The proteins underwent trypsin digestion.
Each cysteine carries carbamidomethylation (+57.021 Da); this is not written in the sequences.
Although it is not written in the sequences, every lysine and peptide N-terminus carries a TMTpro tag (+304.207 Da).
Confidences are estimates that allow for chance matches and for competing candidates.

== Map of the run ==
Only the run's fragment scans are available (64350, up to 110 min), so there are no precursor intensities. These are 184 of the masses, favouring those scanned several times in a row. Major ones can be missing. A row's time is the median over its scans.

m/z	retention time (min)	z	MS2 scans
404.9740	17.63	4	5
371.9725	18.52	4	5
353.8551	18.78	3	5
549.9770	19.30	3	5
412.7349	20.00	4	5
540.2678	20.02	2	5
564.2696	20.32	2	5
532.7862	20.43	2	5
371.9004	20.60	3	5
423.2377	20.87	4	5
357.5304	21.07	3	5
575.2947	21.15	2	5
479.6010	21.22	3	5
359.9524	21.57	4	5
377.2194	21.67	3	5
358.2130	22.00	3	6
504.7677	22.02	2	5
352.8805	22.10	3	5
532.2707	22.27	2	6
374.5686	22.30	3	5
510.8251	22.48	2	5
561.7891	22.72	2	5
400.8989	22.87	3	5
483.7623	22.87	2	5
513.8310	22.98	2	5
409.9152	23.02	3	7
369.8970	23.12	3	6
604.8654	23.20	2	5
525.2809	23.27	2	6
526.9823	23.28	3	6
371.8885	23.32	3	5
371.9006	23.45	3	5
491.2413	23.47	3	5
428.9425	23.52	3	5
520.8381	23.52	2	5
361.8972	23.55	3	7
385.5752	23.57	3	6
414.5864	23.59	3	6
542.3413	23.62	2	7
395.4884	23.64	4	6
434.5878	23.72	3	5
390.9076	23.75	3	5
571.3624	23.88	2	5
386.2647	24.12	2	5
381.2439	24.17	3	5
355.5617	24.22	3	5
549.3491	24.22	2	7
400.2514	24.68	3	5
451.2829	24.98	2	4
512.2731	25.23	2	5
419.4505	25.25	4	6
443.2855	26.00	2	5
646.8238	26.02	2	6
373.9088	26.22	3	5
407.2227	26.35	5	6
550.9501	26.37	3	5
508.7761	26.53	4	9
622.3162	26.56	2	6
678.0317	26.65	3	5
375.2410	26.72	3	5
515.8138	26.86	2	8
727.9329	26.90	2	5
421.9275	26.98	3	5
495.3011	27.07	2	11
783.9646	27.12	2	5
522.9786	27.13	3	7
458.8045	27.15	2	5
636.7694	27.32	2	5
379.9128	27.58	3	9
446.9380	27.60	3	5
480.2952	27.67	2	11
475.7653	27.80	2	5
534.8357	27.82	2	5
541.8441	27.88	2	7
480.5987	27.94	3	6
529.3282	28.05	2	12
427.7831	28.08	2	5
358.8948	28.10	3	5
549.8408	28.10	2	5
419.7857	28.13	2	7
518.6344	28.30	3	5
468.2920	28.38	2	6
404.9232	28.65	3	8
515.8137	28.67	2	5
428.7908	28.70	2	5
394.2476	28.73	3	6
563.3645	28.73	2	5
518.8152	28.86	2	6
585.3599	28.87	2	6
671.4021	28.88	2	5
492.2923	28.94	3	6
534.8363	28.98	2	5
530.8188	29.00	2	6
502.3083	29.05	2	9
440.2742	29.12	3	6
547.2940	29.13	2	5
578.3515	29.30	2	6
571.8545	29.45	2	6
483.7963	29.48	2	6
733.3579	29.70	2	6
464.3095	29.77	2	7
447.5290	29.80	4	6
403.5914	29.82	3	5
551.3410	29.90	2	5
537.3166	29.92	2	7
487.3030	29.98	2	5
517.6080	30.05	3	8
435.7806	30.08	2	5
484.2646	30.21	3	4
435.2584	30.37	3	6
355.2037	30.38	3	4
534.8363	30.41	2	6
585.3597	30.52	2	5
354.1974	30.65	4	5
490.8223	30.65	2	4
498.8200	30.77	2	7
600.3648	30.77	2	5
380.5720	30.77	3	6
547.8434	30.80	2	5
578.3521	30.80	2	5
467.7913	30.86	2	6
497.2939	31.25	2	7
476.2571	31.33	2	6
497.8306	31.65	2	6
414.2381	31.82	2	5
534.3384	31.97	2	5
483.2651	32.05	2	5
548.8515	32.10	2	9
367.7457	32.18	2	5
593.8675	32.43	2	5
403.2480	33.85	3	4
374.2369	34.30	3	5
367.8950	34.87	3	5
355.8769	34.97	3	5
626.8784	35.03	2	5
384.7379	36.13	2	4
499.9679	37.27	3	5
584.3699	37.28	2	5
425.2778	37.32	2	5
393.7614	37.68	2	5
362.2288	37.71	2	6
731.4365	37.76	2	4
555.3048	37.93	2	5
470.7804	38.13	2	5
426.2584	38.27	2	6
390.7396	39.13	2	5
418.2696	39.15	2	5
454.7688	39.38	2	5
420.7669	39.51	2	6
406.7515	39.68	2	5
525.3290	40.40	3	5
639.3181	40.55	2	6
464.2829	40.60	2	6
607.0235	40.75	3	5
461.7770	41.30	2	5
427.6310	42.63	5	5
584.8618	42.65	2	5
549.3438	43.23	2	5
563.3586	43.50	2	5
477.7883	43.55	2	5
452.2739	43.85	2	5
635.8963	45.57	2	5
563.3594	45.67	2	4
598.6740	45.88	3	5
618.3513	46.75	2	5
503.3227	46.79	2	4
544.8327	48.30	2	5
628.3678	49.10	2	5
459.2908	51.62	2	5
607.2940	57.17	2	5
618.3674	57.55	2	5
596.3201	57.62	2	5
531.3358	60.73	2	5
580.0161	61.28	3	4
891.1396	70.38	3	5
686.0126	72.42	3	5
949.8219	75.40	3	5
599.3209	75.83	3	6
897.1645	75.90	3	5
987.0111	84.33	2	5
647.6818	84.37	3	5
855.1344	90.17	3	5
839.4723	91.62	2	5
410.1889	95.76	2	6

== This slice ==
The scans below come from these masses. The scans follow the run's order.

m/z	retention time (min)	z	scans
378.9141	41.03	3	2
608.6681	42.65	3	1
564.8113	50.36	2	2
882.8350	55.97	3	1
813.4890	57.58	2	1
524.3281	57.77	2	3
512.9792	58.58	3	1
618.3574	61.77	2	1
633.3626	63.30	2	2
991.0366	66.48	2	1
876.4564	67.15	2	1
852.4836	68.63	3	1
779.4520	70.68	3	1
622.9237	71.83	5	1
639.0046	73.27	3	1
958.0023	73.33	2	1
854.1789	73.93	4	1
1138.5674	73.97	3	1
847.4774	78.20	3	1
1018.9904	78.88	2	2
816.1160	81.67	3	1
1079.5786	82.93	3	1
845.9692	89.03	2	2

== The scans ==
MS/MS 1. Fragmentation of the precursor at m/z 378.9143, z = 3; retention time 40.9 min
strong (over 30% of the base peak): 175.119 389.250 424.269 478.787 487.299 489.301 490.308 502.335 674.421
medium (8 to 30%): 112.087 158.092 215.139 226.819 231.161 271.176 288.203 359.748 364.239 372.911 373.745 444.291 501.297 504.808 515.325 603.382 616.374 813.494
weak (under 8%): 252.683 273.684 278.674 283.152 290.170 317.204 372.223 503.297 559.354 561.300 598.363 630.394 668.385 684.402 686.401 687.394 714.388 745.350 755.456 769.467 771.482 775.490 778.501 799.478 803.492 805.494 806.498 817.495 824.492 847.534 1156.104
Likeliest peptide: RATITLR
Estimated confidence: very high
Annotated peaks: 175.119 y1 +R | 288.203 y2 +L | 389.250 y3 +T | 502.335 y4 +I | 603.382 y5 +T | 674.421 y6 +A | 231.161 b1++ +R | 317.204 b3++ +AT | 373.745 b4++ +I | 847.534 b5 +T | 424.269 b5++ | 158.092 y1-NH3 | 271.176 y2-NH3 | 372.223 y3-NH3 | 515.325 b2-NH3 | 616.374 b3-NH3 | 372.911 p-H2O+++ | 215.139 internal-TI | 112.087 imm R-NH3

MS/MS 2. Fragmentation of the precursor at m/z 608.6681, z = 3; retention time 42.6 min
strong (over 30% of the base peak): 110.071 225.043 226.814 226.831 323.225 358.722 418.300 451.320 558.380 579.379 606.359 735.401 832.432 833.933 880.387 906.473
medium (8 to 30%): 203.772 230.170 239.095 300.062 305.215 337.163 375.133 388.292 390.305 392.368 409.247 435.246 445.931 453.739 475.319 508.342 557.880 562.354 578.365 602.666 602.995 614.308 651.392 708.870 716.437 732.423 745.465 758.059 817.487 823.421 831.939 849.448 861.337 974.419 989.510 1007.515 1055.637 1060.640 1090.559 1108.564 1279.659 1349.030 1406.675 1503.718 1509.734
Likeliest peptide: IGMENGTTHQK
Estimated confidence: very high
Annotated peaks: 451.320 y1 +K | 579.379 y2 +Q | 716.437 y3 +H | 358.722 y3++ | 817.487 y4 +T | 409.247 y4++ | 418.300 b1 +I | 475.319 b2 +G | 606.359 b3 +M | 735.401 b4 +E | 849.448 b5 +N | 906.473 b6 +G | 1007.515 b7 +T | 1108.564 b8 +T | 562.354 y2-NH3 | 989.510 b7-H2O | 1090.559 b8-H2O | 614.308 b9-H2O++ | 390.305 a1 | 578.365 a3 | 602.666 p-H2O+++ | 602.995 p-NH3+++ | 375.133 internal-MEN | 110.071 imm H | 305.215 tag ion

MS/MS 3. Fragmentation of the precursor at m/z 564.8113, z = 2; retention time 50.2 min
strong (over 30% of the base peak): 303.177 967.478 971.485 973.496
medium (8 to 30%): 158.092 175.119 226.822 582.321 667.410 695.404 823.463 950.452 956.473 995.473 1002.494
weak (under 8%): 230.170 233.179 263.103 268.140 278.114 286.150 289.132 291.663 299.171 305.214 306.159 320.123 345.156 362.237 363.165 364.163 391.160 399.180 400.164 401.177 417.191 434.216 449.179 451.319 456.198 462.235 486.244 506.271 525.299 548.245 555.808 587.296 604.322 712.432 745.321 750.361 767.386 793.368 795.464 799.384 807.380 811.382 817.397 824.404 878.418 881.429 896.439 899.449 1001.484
Likeliest peptide: GYGLQMR
Estimated confidence: very high
Annotated peaks: 175.119 y1 +R | 306.159 y2 +M | 434.216 y3 +Q | 604.322 y5 +GL | 767.386 y6 +Y | 362.237 b1 +G | 525.299 b2 +Y | 582.321 b3 +G | 695.404 b4 +L | 823.463 b5 +Q | 158.092 y1-NH3 | 289.132 y2-NH3 | 417.191 y3-NH3 | 587.296 y5-NH3 | 750.361 y6-NH3 | 667.410 a4 | 795.464 a5 | 555.808 p-H2O++ | 299.171 internal-GLQ | 462.235 internal-YGLQ | 305.214 tag ion

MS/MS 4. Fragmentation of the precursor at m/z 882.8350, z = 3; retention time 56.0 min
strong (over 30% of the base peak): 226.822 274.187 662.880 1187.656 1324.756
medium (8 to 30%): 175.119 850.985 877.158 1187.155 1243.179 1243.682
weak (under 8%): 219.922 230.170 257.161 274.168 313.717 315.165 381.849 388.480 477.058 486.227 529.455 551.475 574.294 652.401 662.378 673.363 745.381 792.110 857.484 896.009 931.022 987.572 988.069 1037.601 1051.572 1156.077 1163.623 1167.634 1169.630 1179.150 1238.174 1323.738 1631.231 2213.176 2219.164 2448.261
Likeliest peptide: no peptide assigned

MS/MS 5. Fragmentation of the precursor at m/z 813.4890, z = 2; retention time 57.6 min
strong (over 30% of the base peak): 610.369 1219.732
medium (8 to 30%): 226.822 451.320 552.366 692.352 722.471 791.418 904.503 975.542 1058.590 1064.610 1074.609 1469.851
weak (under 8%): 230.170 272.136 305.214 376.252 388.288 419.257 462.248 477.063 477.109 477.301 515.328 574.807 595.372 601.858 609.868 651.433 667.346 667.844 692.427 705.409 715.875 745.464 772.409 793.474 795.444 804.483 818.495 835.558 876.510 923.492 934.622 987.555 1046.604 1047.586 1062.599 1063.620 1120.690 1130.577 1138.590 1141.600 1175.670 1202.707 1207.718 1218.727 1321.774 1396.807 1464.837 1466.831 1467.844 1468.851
Likeliest peptide: NSGEVLAVTK
Estimated confidence: very high
Annotated peaks: 451.320 y1 +K | 552.366 y2 +T | 651.433 y3 +V | 722.471 y4 +A | 835.558 y5 +L | 934.622 y6 +V | 1120.690 y8 +GE | 1207.718 y9 +S | 419.257 b1 +N | 692.352 b4 +SGE | 791.418 b5 +V | 904.503 b6 +L | 975.542 b7 +A | 1074.609 b8 +V | 876.510 a6 | 804.483 p-H2O++ | 305.214 tag ion
Probable second peptide in the scan: AFREDPQANPLTTPSGK (3+), giving 595.372 y3 | 692.427 y4 | 793.474 y5 | 923.492 b5

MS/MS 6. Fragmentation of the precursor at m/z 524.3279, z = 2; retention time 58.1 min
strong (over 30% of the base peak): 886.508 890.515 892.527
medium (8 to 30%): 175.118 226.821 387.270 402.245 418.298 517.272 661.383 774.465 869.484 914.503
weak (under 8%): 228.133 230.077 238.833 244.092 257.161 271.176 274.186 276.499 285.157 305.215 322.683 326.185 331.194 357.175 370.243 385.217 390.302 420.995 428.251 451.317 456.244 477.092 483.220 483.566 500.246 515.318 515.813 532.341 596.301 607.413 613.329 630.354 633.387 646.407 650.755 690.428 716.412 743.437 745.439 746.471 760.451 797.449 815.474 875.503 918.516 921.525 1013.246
Likeliest peptide: LLDAGVR
Estimated confidence: low
Alternatives: LIDAGVR - low
The I/L forms fit the peaks equally well.
Annotated peaks for the leading candidate: 175.118 y1 +R | 274.186 y2 +V | 402.245 y4 +AG | 517.272 y5 +D | 630.354 y6 +L | 418.298 b1 +L | 646.407 b3 +LD | 774.465 b5 +AG | 257.161 y2-NH3 | 385.217 y4-NH3 | 500.246 y5-NH3 | 613.329 y6-NH3 | 390.302 a1 | 746.471 a5 | 515.318 p-H2O++ | 515.813 p-NH3++ | 228.133 internal-AGV | 244.092 internal-DAG | 357.175 internal-LDAG | 305.215 tag ion

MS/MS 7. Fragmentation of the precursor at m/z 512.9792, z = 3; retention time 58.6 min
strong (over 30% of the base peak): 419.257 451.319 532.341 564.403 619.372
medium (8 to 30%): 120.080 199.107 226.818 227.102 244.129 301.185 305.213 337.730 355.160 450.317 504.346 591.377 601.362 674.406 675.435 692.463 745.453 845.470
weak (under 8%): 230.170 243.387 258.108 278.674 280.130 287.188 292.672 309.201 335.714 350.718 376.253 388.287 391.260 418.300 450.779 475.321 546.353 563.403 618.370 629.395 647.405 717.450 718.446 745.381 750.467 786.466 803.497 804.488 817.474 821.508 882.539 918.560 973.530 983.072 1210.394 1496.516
Likeliest peptide: NLSPEQLK
Estimated confidence: very high
Annotated peaks: 451.319 y1 +K | 564.403 y2 +L | 692.463 y3 +Q | 821.508 y4 +E | 918.560 y5 +P | 419.257 b1 +N | 532.341 b2 +L | 619.372 b3 +S | 845.470 b5 +PE | 973.530 b6 +Q | 675.435 y3-NH3 | 803.497 y4-H2O | 450.779 y5-H2O++ | 601.362 b3-H2O | 391.260 a1 | 504.346 a2 | 591.377 a3 | 817.474 a5 | 199.107 internal-PE-CO | 227.102 internal-PE | 258.108 internal-EQ | 355.160 internal-PEQ | 305.213 tag ion
Probable second peptide in the scan: AVATAAGELK (3+), giving 475.321 b2 | 546.353 b3 | 647.405 b4 | 718.446 b5 | 750.467 y4

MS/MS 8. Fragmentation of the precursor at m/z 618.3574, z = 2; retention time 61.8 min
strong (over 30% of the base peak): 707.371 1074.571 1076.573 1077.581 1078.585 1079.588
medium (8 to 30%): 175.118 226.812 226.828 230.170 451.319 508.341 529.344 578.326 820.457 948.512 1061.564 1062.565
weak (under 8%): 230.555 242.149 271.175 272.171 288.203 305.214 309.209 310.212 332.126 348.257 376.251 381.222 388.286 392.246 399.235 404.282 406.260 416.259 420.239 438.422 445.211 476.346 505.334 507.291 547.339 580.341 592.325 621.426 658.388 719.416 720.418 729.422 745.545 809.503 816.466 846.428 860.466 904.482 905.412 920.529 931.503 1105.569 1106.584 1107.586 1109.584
Likeliest peptide: AMAELQIR
Estimated confidence: very high
Annotated peaks: 175.118 y1 +R | 288.203 y2 +I | 416.259 y3 +Q | 529.344 y4 +L | 658.388 y5 +E | 729.422 y6 +A | 860.466 y7 +M | 376.251 b1 +A | 507.291 b2 +M | 578.326 b3 +A | 707.371 b4 +E | 820.457 b5 +L | 948.512 b6 +Q | 271.175 y2-NH3 | 399.235 y3-NH3 | 348.257 a1 | 332.126 internal-MAE | 445.211 internal-MAEL | 305.214 tag ion

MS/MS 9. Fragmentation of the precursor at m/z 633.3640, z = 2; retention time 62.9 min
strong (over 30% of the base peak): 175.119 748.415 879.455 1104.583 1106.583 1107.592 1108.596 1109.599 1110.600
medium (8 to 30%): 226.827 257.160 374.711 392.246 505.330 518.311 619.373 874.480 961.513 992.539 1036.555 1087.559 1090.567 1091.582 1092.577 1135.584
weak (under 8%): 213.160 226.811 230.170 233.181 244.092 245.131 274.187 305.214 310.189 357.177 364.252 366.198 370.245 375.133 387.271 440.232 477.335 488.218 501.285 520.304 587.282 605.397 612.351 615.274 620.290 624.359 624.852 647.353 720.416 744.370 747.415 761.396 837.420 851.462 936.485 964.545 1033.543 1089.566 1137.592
Likeliest peptide: SINEMLVR
Estimated confidence: very high
Annotated peaks: 175.119 y1 +R | 274.187 y2 +V | 387.271 y3 +L | 518.311 y4 +M | 647.353 y5 +E | 761.396 y6 +N | 874.480 y7 +I | 392.246 b1 +S | 505.330 b2 +I | 619.373 b3 +N | 748.415 b4 +E | 879.455 b5 +M | 992.539 b6 +L | 257.160 y2-NH3 | 370.245 y3-NH3 | 501.285 y4-NH3 | 744.370 y6-NH3 | 364.252 a1 | 477.335 a2 | 720.416 a4 | 851.462 a5 | 964.545 a6 | 624.359 p-H2O++ | 624.852 p-NH3++ | 357.177 internal-INE | 375.133 internal-NEM | 488.218 internal-INEM | 305.214 tag ion

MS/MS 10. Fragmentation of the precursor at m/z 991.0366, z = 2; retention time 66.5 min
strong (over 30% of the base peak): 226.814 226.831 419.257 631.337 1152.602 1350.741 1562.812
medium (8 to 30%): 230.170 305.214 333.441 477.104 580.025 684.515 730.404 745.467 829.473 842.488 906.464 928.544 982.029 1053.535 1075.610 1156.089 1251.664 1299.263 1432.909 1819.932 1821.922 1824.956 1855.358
Likeliest peptide: NPDVVVFTGNSVSSVR
Estimated confidence: high
Annotated peaks: 906.464 y9 | 1053.535 y10 +F | 1152.602 y11 +V | 1251.664 y12 +V | 1350.741 y13 +V | 1562.812 y15 +PD | 419.257 b1 +N | 631.337 b3 +PD | 730.404 b4 +V | 829.473 b5 +V | 928.544 b6 +V | 1075.610 b7 +F | 982.029 p-H2O++ | 305.214 tag ion

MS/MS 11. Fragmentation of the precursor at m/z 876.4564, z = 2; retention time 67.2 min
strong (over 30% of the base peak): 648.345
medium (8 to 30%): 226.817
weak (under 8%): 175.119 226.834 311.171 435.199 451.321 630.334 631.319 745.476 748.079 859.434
Likeliest peptide: unknown

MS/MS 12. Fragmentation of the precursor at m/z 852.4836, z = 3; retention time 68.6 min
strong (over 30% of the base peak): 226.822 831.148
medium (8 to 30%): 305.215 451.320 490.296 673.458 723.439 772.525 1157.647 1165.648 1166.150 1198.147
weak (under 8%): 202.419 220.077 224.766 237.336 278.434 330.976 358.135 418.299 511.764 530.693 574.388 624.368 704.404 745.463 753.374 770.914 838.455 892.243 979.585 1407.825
Likeliest peptide: GVLVVM(+15.99)NDTVLDGRDVTK
Estimated confidence: high
Annotated peaks: 451.320 y1 +K | 979.585 y6 | 490.296 y6++ | 704.404 y10++ | 574.388 b3 +GVL | 673.458 b4 +V | 772.525 b5 +V | 831.148 p-CH4SO+++ | 305.215 tag ion

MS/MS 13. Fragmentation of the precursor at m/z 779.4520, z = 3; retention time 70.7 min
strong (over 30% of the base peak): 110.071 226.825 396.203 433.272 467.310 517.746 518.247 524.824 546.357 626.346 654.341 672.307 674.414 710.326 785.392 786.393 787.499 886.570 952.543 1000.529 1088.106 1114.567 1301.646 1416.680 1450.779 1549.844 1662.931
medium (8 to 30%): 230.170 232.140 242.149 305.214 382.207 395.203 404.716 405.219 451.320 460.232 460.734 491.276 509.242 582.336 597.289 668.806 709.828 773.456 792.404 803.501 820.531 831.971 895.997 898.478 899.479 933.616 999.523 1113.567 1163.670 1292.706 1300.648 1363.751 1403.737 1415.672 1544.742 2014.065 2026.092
Likeliest peptide: QLQLVSAEDDLAAAKR
Estimated confidence: very high
Annotated peaks: 820.531 y5 | 933.616 y6 +L | 467.310 y6++ | 524.824 y7++ +D | 1163.670 y8 +D | 582.336 y8++ | 1292.706 y9 +E | 1363.751 y10 +A | 1450.779 y11 +S | 1549.844 y12 +V | 1662.931 y13 +L | 831.971 y13++ | 895.997 y14++ +Q | 952.543 y15++ +L | 433.272 b1 +Q | 546.357 b2 +L | 674.414 b3 +Q | 787.499 b4 +L | 886.570 b5 +V | 1403.737 b10 | 803.501 y5-NH3 | 773.456 p-H2O+++ | 305.214 tag ion
Probable second peptide in the scan: EGYHQDWNTLIYNYGR (3+), giving 232.140 y2 | 395.203 y3 | 491.276 b2 | 509.242 y4 | 654.341 b3 | 672.307 y5 | 785.392 y6 | 898.478 y7 | 999.523 y8 | 1113.567 y9

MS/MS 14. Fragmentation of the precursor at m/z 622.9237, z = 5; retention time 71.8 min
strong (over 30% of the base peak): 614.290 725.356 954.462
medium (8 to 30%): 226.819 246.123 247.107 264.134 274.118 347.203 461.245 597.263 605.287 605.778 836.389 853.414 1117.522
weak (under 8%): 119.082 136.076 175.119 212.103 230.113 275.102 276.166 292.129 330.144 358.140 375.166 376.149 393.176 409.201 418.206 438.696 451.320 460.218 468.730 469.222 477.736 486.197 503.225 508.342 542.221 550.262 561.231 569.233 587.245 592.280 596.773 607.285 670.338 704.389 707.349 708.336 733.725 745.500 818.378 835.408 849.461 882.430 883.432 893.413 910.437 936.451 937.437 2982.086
Likeliest peptide: none found

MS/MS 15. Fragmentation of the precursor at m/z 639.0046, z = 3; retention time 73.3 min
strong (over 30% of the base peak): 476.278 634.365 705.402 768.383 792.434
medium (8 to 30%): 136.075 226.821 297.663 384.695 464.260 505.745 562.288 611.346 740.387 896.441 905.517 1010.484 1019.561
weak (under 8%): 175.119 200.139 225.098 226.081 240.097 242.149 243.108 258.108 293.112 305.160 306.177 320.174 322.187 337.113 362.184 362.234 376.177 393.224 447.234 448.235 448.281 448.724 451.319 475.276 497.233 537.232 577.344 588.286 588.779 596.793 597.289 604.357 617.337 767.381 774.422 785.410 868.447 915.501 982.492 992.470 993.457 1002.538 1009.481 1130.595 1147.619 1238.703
Likeliest peptide: GNYEQNLSAGIAAFR
Estimated confidence: very high
Annotated peaks: 175.119 y1 +R | 322.187 y2 +F | 393.224 y3 +A | 464.260 y4 +A | 577.344 y5 +I | 634.365 y6 +G | 705.402 y7 +A | 792.434 y8 +S | 905.517 y9 +L | 1019.561 y10 +N | 1147.619 y11 +Q | 362.234 b1 +G | 476.278 b2 +N | 768.383 b4 +YE | 896.441 b5 +Q | 1010.484 b6 +N | 305.160 y2-NH3 | 447.234 y4-NH3 | 617.337 y6-NH3 | 774.422 y8-H2O | 1002.538 y10-NH3 | 1130.595 y11-NH3 | 992.470 b6-H2O | 993.457 b6-NH3 | 448.281 a2 | 611.346 a3 | 740.387 a4 | 868.447 a5 | 982.492 a6 | 240.097 internal-EQ-H2O | 242.149 internal-AGI | 243.108 internal-QN | 258.108 internal-EQ | 293.112 internal-YE | 136.075 imm Y

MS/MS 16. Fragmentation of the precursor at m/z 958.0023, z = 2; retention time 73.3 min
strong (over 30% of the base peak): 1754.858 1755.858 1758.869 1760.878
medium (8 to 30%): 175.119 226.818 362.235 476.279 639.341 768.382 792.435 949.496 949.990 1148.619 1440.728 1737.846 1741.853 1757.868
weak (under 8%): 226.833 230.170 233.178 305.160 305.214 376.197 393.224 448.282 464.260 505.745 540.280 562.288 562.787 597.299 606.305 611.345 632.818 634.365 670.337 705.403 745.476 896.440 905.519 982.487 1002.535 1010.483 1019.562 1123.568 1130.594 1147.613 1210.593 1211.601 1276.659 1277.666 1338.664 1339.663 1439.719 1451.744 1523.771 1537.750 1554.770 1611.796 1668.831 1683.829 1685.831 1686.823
The same neutral mass as scan 15, in a different charge state and at about the same time. The peaks in common include that scan's y3, y4, y6, y7, y8, y9, y10 and y11.
Likeliest peptide: GNYEQNLSAGIAAFR
Estimated confidence: very high
Annotated peaks: 175.119 y1 +R | 393.224 y3 +AF | 464.260 y4 +A | 634.365 y6 +GI | 705.403 y7 +A | 792.435 y8 +S | 905.519 y9 +L | 1019.562 y10 +N | 1147.613 y11 +Q | 1276.659 y12 +E | 1439.719 y13 +Y | 362.235 b1 +G | 476.279 b2 +N | 639.341 b3 +Y | 768.382 b4 +E | 896.440 b5 +Q | 1010.483 b6 +N | 1123.568 b7 +L | 1210.593 b8 +S | 1338.664 b10 +AG | 1451.744 b11 +I | 305.160 y2-NH3 | 376.197 y3-NH3 | 1002.535 y10-NH3 | 1130.594 y11-NH3 | 448.282 a2 | 611.345 a3 | 982.487 a6 | 949.496 p-NH3++ | 305.214 tag ion | 949.990 p-NH3++ isotope | 1211.601 b8 isotope | 1277.666 y12 isotope

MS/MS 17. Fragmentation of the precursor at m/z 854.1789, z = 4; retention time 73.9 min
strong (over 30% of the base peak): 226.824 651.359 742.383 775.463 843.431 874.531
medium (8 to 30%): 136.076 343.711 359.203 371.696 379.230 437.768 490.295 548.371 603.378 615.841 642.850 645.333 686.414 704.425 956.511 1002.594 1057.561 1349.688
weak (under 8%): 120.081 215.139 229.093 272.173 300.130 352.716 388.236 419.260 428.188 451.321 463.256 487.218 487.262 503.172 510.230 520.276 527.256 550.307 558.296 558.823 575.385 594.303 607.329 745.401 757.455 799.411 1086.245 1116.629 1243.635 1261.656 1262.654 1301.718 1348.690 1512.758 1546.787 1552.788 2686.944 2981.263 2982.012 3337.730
Likeliest peptide: NALTAVQNNAVDSGQDYSGFTLTPSAQSPR
Estimated confidence: very high
Annotated peaks: 272.173 y2 +PR | 359.203 y3 +S | 487.262 y4 +Q | 558.296 y5 +A | 645.333 y6 +S | 742.383 y7 +P | 371.696 y7++ | 843.431 y8 +T | 956.511 y9 +L | 1057.561 y10 +T | 1261.656 y12 +GF | 1348.690 y13 +S | 419.260 b1 +N | 490.295 b2 +A | 603.378 b3 +L | 704.425 b4 +T | 775.463 b5 +A | 874.531 b6 +V | 1002.594 b7 +Q | 1116.629 b8 +N | 1301.718 b10 +NA | 520.276 y10-H2O++ | 594.303 y11-NH3++ | 1243.635 y12-H2O | 686.414 b4-H2O | 757.455 b5-H2O | 575.385 a3 | 215.139 internal-LT | 229.093 internal-NN | 300.130 internal-NNA | 428.188 internal-QNNA | 463.256 internal-FTLT | 120.081 imm F | 136.076 imm Y | 1262.654 y12 isotope | 1349.688 y13 isotope

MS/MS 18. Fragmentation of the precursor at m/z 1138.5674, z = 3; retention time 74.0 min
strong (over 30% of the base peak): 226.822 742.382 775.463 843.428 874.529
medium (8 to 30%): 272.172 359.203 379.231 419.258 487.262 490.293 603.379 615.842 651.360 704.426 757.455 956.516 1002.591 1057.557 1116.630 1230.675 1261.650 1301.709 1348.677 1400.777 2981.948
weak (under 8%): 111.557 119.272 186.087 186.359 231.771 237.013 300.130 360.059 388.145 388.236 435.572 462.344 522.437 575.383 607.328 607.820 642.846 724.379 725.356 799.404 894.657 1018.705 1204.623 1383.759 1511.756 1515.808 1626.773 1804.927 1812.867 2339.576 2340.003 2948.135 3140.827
The same neutral mass as scan 17, in a different charge state and at about the same time. Recurring here: that scan's y3, y4, y7, y8, y9, y10, y12 and y13.
Likeliest peptide: NALTAVQNNAVDSGQDYSGFTLTPSAQSPR
Estimated confidence: very high
Annotated peaks: 272.172 y2 +PR | 359.203 y3 +S | 487.262 y4 +Q | 742.382 y7 +PSA | 843.428 y8 +T | 956.516 y9 +L | 1057.557 y10 +T | 1204.623 y11 +F | 1261.650 y12 +G | 1348.677 y13 +S | 1511.756 y14 +Y | 1626.773 y15 +D | 419.258 b1 +N | 490.293 b2 +A | 603.379 b3 +L | 704.426 b4 +T | 775.463 b5 +A | 874.529 b6 +V | 1002.591 b7 +Q | 1116.630 b8 +N | 1230.675 b9 +N | 1301.709 b10 +A | 1400.777 b11 +V | 1515.808 b12 +D | 724.379 y7-H2O | 725.356 y7-NH3 | 757.455 b5-H2O | 1383.759 b11-NH3 | 575.383 a3 | 186.087 internal-NA | 300.130 internal-NNA | 388.145 internal-DSGQ

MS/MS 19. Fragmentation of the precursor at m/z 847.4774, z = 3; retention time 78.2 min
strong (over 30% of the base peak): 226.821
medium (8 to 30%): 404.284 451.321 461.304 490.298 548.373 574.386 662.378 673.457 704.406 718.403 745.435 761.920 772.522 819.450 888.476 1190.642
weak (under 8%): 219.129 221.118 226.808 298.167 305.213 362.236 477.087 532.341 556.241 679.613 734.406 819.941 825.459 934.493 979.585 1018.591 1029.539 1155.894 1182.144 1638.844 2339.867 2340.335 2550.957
Compared with scan 12, the neutral mass is about 15.02 Da lighter. The peaks in common include that scan's b3, b4, b5, y1, y6, y6++ and y10++.
Likeliest peptide: GVLVVMN(+0.98)DTVLDGRDVTK
Estimated confidence: very high
Annotated peaks: 451.321 y1 +K | 979.585 y6 | 490.298 y6++ | 704.406 y10++ | 761.920 y11++ +D | 934.493 y14++ +VMN(+0.98) | 362.236 b1 +G | 461.304 b2 +V | 574.386 b3 +L | 673.457 b4 +V | 772.522 b5 +V | 1018.591 b7 +MN(+0.98) | 305.213 tag ion

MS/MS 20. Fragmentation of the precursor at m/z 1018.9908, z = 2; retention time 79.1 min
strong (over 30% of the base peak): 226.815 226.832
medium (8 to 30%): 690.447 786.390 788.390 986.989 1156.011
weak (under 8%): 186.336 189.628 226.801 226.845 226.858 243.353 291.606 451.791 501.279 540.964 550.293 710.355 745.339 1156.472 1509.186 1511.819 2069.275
Likeliest peptide: no peptide assigned

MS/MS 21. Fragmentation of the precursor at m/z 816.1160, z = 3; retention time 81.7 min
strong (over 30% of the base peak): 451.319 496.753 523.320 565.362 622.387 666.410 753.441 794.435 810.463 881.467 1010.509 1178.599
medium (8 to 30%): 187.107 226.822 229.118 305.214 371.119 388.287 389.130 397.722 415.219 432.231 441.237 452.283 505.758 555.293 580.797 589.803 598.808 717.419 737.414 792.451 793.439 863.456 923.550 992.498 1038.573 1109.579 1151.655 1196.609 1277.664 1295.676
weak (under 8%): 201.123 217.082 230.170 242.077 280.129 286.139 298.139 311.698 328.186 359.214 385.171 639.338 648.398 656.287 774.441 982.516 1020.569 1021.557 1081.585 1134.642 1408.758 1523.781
Likeliest peptide: FAVN(+0.98)GSEVSVIDLGSTNK
Estimated confidence: very high
Annotated peaks: 451.319 y1 +K | 565.362 y2 +N | 666.410 y3 +T | 753.441 y4 +S | 810.463 y5 +G | 923.550 y6 +L | 1038.573 y7 +D | 1151.655 y8 +I | 452.283 b1 +F | 523.320 b2 +A | 622.387 b3 +V | 737.414 b4 +N(+0.98) | 794.435 b5 +G | 881.467 b6 +S | 1010.509 b7 +E | 1109.579 b8 +V | 1196.609 b9 +S | 1295.676 b10 +V | 1408.758 b11 +I | 1523.781 b12 +D | 648.398 y3-H2O | 792.451 y5-H2O | 793.439 y5-NH3 | 1020.569 y7-H2O | 863.456 b6-H2O | 992.498 b7-H2O | 1178.599 b9-H2O | 1277.664 b10-H2O | 982.516 a7 | 1081.585 a8 | 187.107 internal-VS | 201.123 internal-EV-CO | 217.082 internal-SE | 229.118 internal-EV | 286.139 internal-AVN(+0.98) | 328.186 internal-VID | 389.130 internal-N(+0.98)GSE | 415.219 internal-EVSV | 305.214 tag ion

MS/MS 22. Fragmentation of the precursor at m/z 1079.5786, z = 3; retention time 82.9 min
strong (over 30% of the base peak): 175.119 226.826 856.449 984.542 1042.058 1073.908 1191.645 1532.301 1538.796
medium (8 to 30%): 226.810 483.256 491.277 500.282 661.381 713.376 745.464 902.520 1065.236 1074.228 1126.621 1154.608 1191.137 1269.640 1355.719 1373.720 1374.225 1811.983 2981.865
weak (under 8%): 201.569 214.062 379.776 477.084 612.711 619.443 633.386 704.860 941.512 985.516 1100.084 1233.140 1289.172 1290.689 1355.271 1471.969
Likeliest peptide: GEGILQHDDRPFVISGILEPTGTPLDR
Estimated confidence: high
Annotated peaks: 175.119 y1 +R | 500.282 y4 +PLD | 856.449 y8 | 1355.719 y13 | 1811.983 y17 | 984.542 y18++ +R | 1042.058 y19++ +D | 1373.720 y25++ | 491.277 b2 +GE | 661.381 b4 +GI | 902.520 b6 +LQ | 1154.608 b8 +HD | 1269.640 b9 +D | 713.376 b10++ +R | 941.512 b14++ | 1126.621 b18++ | 1191.137 b19++ +E | 483.256 y4-NH3 | 704.860 b10-NH3++ | 633.386 a4 | 1073.908 p-NH3+++ | 1191.645 b19++ isotope | 1374.225 y25++ isotope

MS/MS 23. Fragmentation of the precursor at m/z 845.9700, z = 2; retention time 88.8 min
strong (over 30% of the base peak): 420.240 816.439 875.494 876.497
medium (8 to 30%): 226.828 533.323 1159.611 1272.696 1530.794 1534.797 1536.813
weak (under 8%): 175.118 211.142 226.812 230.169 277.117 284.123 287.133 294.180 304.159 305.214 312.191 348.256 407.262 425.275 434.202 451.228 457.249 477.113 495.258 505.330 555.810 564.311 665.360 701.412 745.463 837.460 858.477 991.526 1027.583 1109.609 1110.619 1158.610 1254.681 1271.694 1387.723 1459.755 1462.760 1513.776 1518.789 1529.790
Likeliest peptide: DLPADPLTLFER
Estimated confidence: very high
Annotated peaks: 175.118 y1 +R | 304.159 y2 +E | 451.228 y3 +F | 564.311 y4 +L | 665.360 y5 +T | 875.494 y7 +PL | 1158.610 y10 +PAD | 1271.694 y11 +L | 420.240 b1 +D | 533.323 b2 +L | 701.412 b4 +PA | 816.439 b5 +D | 287.133 y2-NH3 | 434.202 y3-NH3 | 1109.609 b8-H2O | 505.330 a2 | 837.460 p-NH3++ | 211.142 internal-LP | 277.117 internal-FE | 284.123 internal-PAD | 294.180 internal-PLT-H2O | 312.191 internal-PLT | 425.275 internal-PLTL | 305.214 tag ion

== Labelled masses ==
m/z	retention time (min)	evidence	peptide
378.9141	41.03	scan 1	RATITLR
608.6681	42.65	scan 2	IGMENGTTHQK
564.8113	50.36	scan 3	GYGLQMR
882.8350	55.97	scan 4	unlabelled
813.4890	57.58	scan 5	NSGEVLAVTK
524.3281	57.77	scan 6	LLDAGVR (I or L uncertain)
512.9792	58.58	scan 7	NLSPEQLK
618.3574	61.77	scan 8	AMAELQIR
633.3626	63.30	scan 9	SINEMLVR
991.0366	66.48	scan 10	NPDVVVFTGNSVSSVR
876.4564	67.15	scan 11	unlabelled
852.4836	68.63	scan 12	GVLVVM(+15.99)NDTVLDGRDVTK
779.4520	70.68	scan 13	QLQLVSAEDDLAAAKR
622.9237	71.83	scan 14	unlabelled
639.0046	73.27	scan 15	GNYEQNLSAGIAAFR
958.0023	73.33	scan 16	GNYEQNLSAGIAAFR
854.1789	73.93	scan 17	NALTAVQNNAVDSGQDYSGFTLTPSAQSPR
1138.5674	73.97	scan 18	NALTAVQNNAVDSGQDYSGFTLTPSAQSPR
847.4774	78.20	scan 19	GVLVVMN(+0.98)DTVLDGRDVTK
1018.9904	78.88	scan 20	unlabelled
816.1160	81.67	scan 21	FAVN(+0.98)GSEVSVIDLGSTNK
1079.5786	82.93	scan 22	GEGILQHDDRPFVISGILEPTGTPLDR
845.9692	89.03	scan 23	DLPADPLTLFER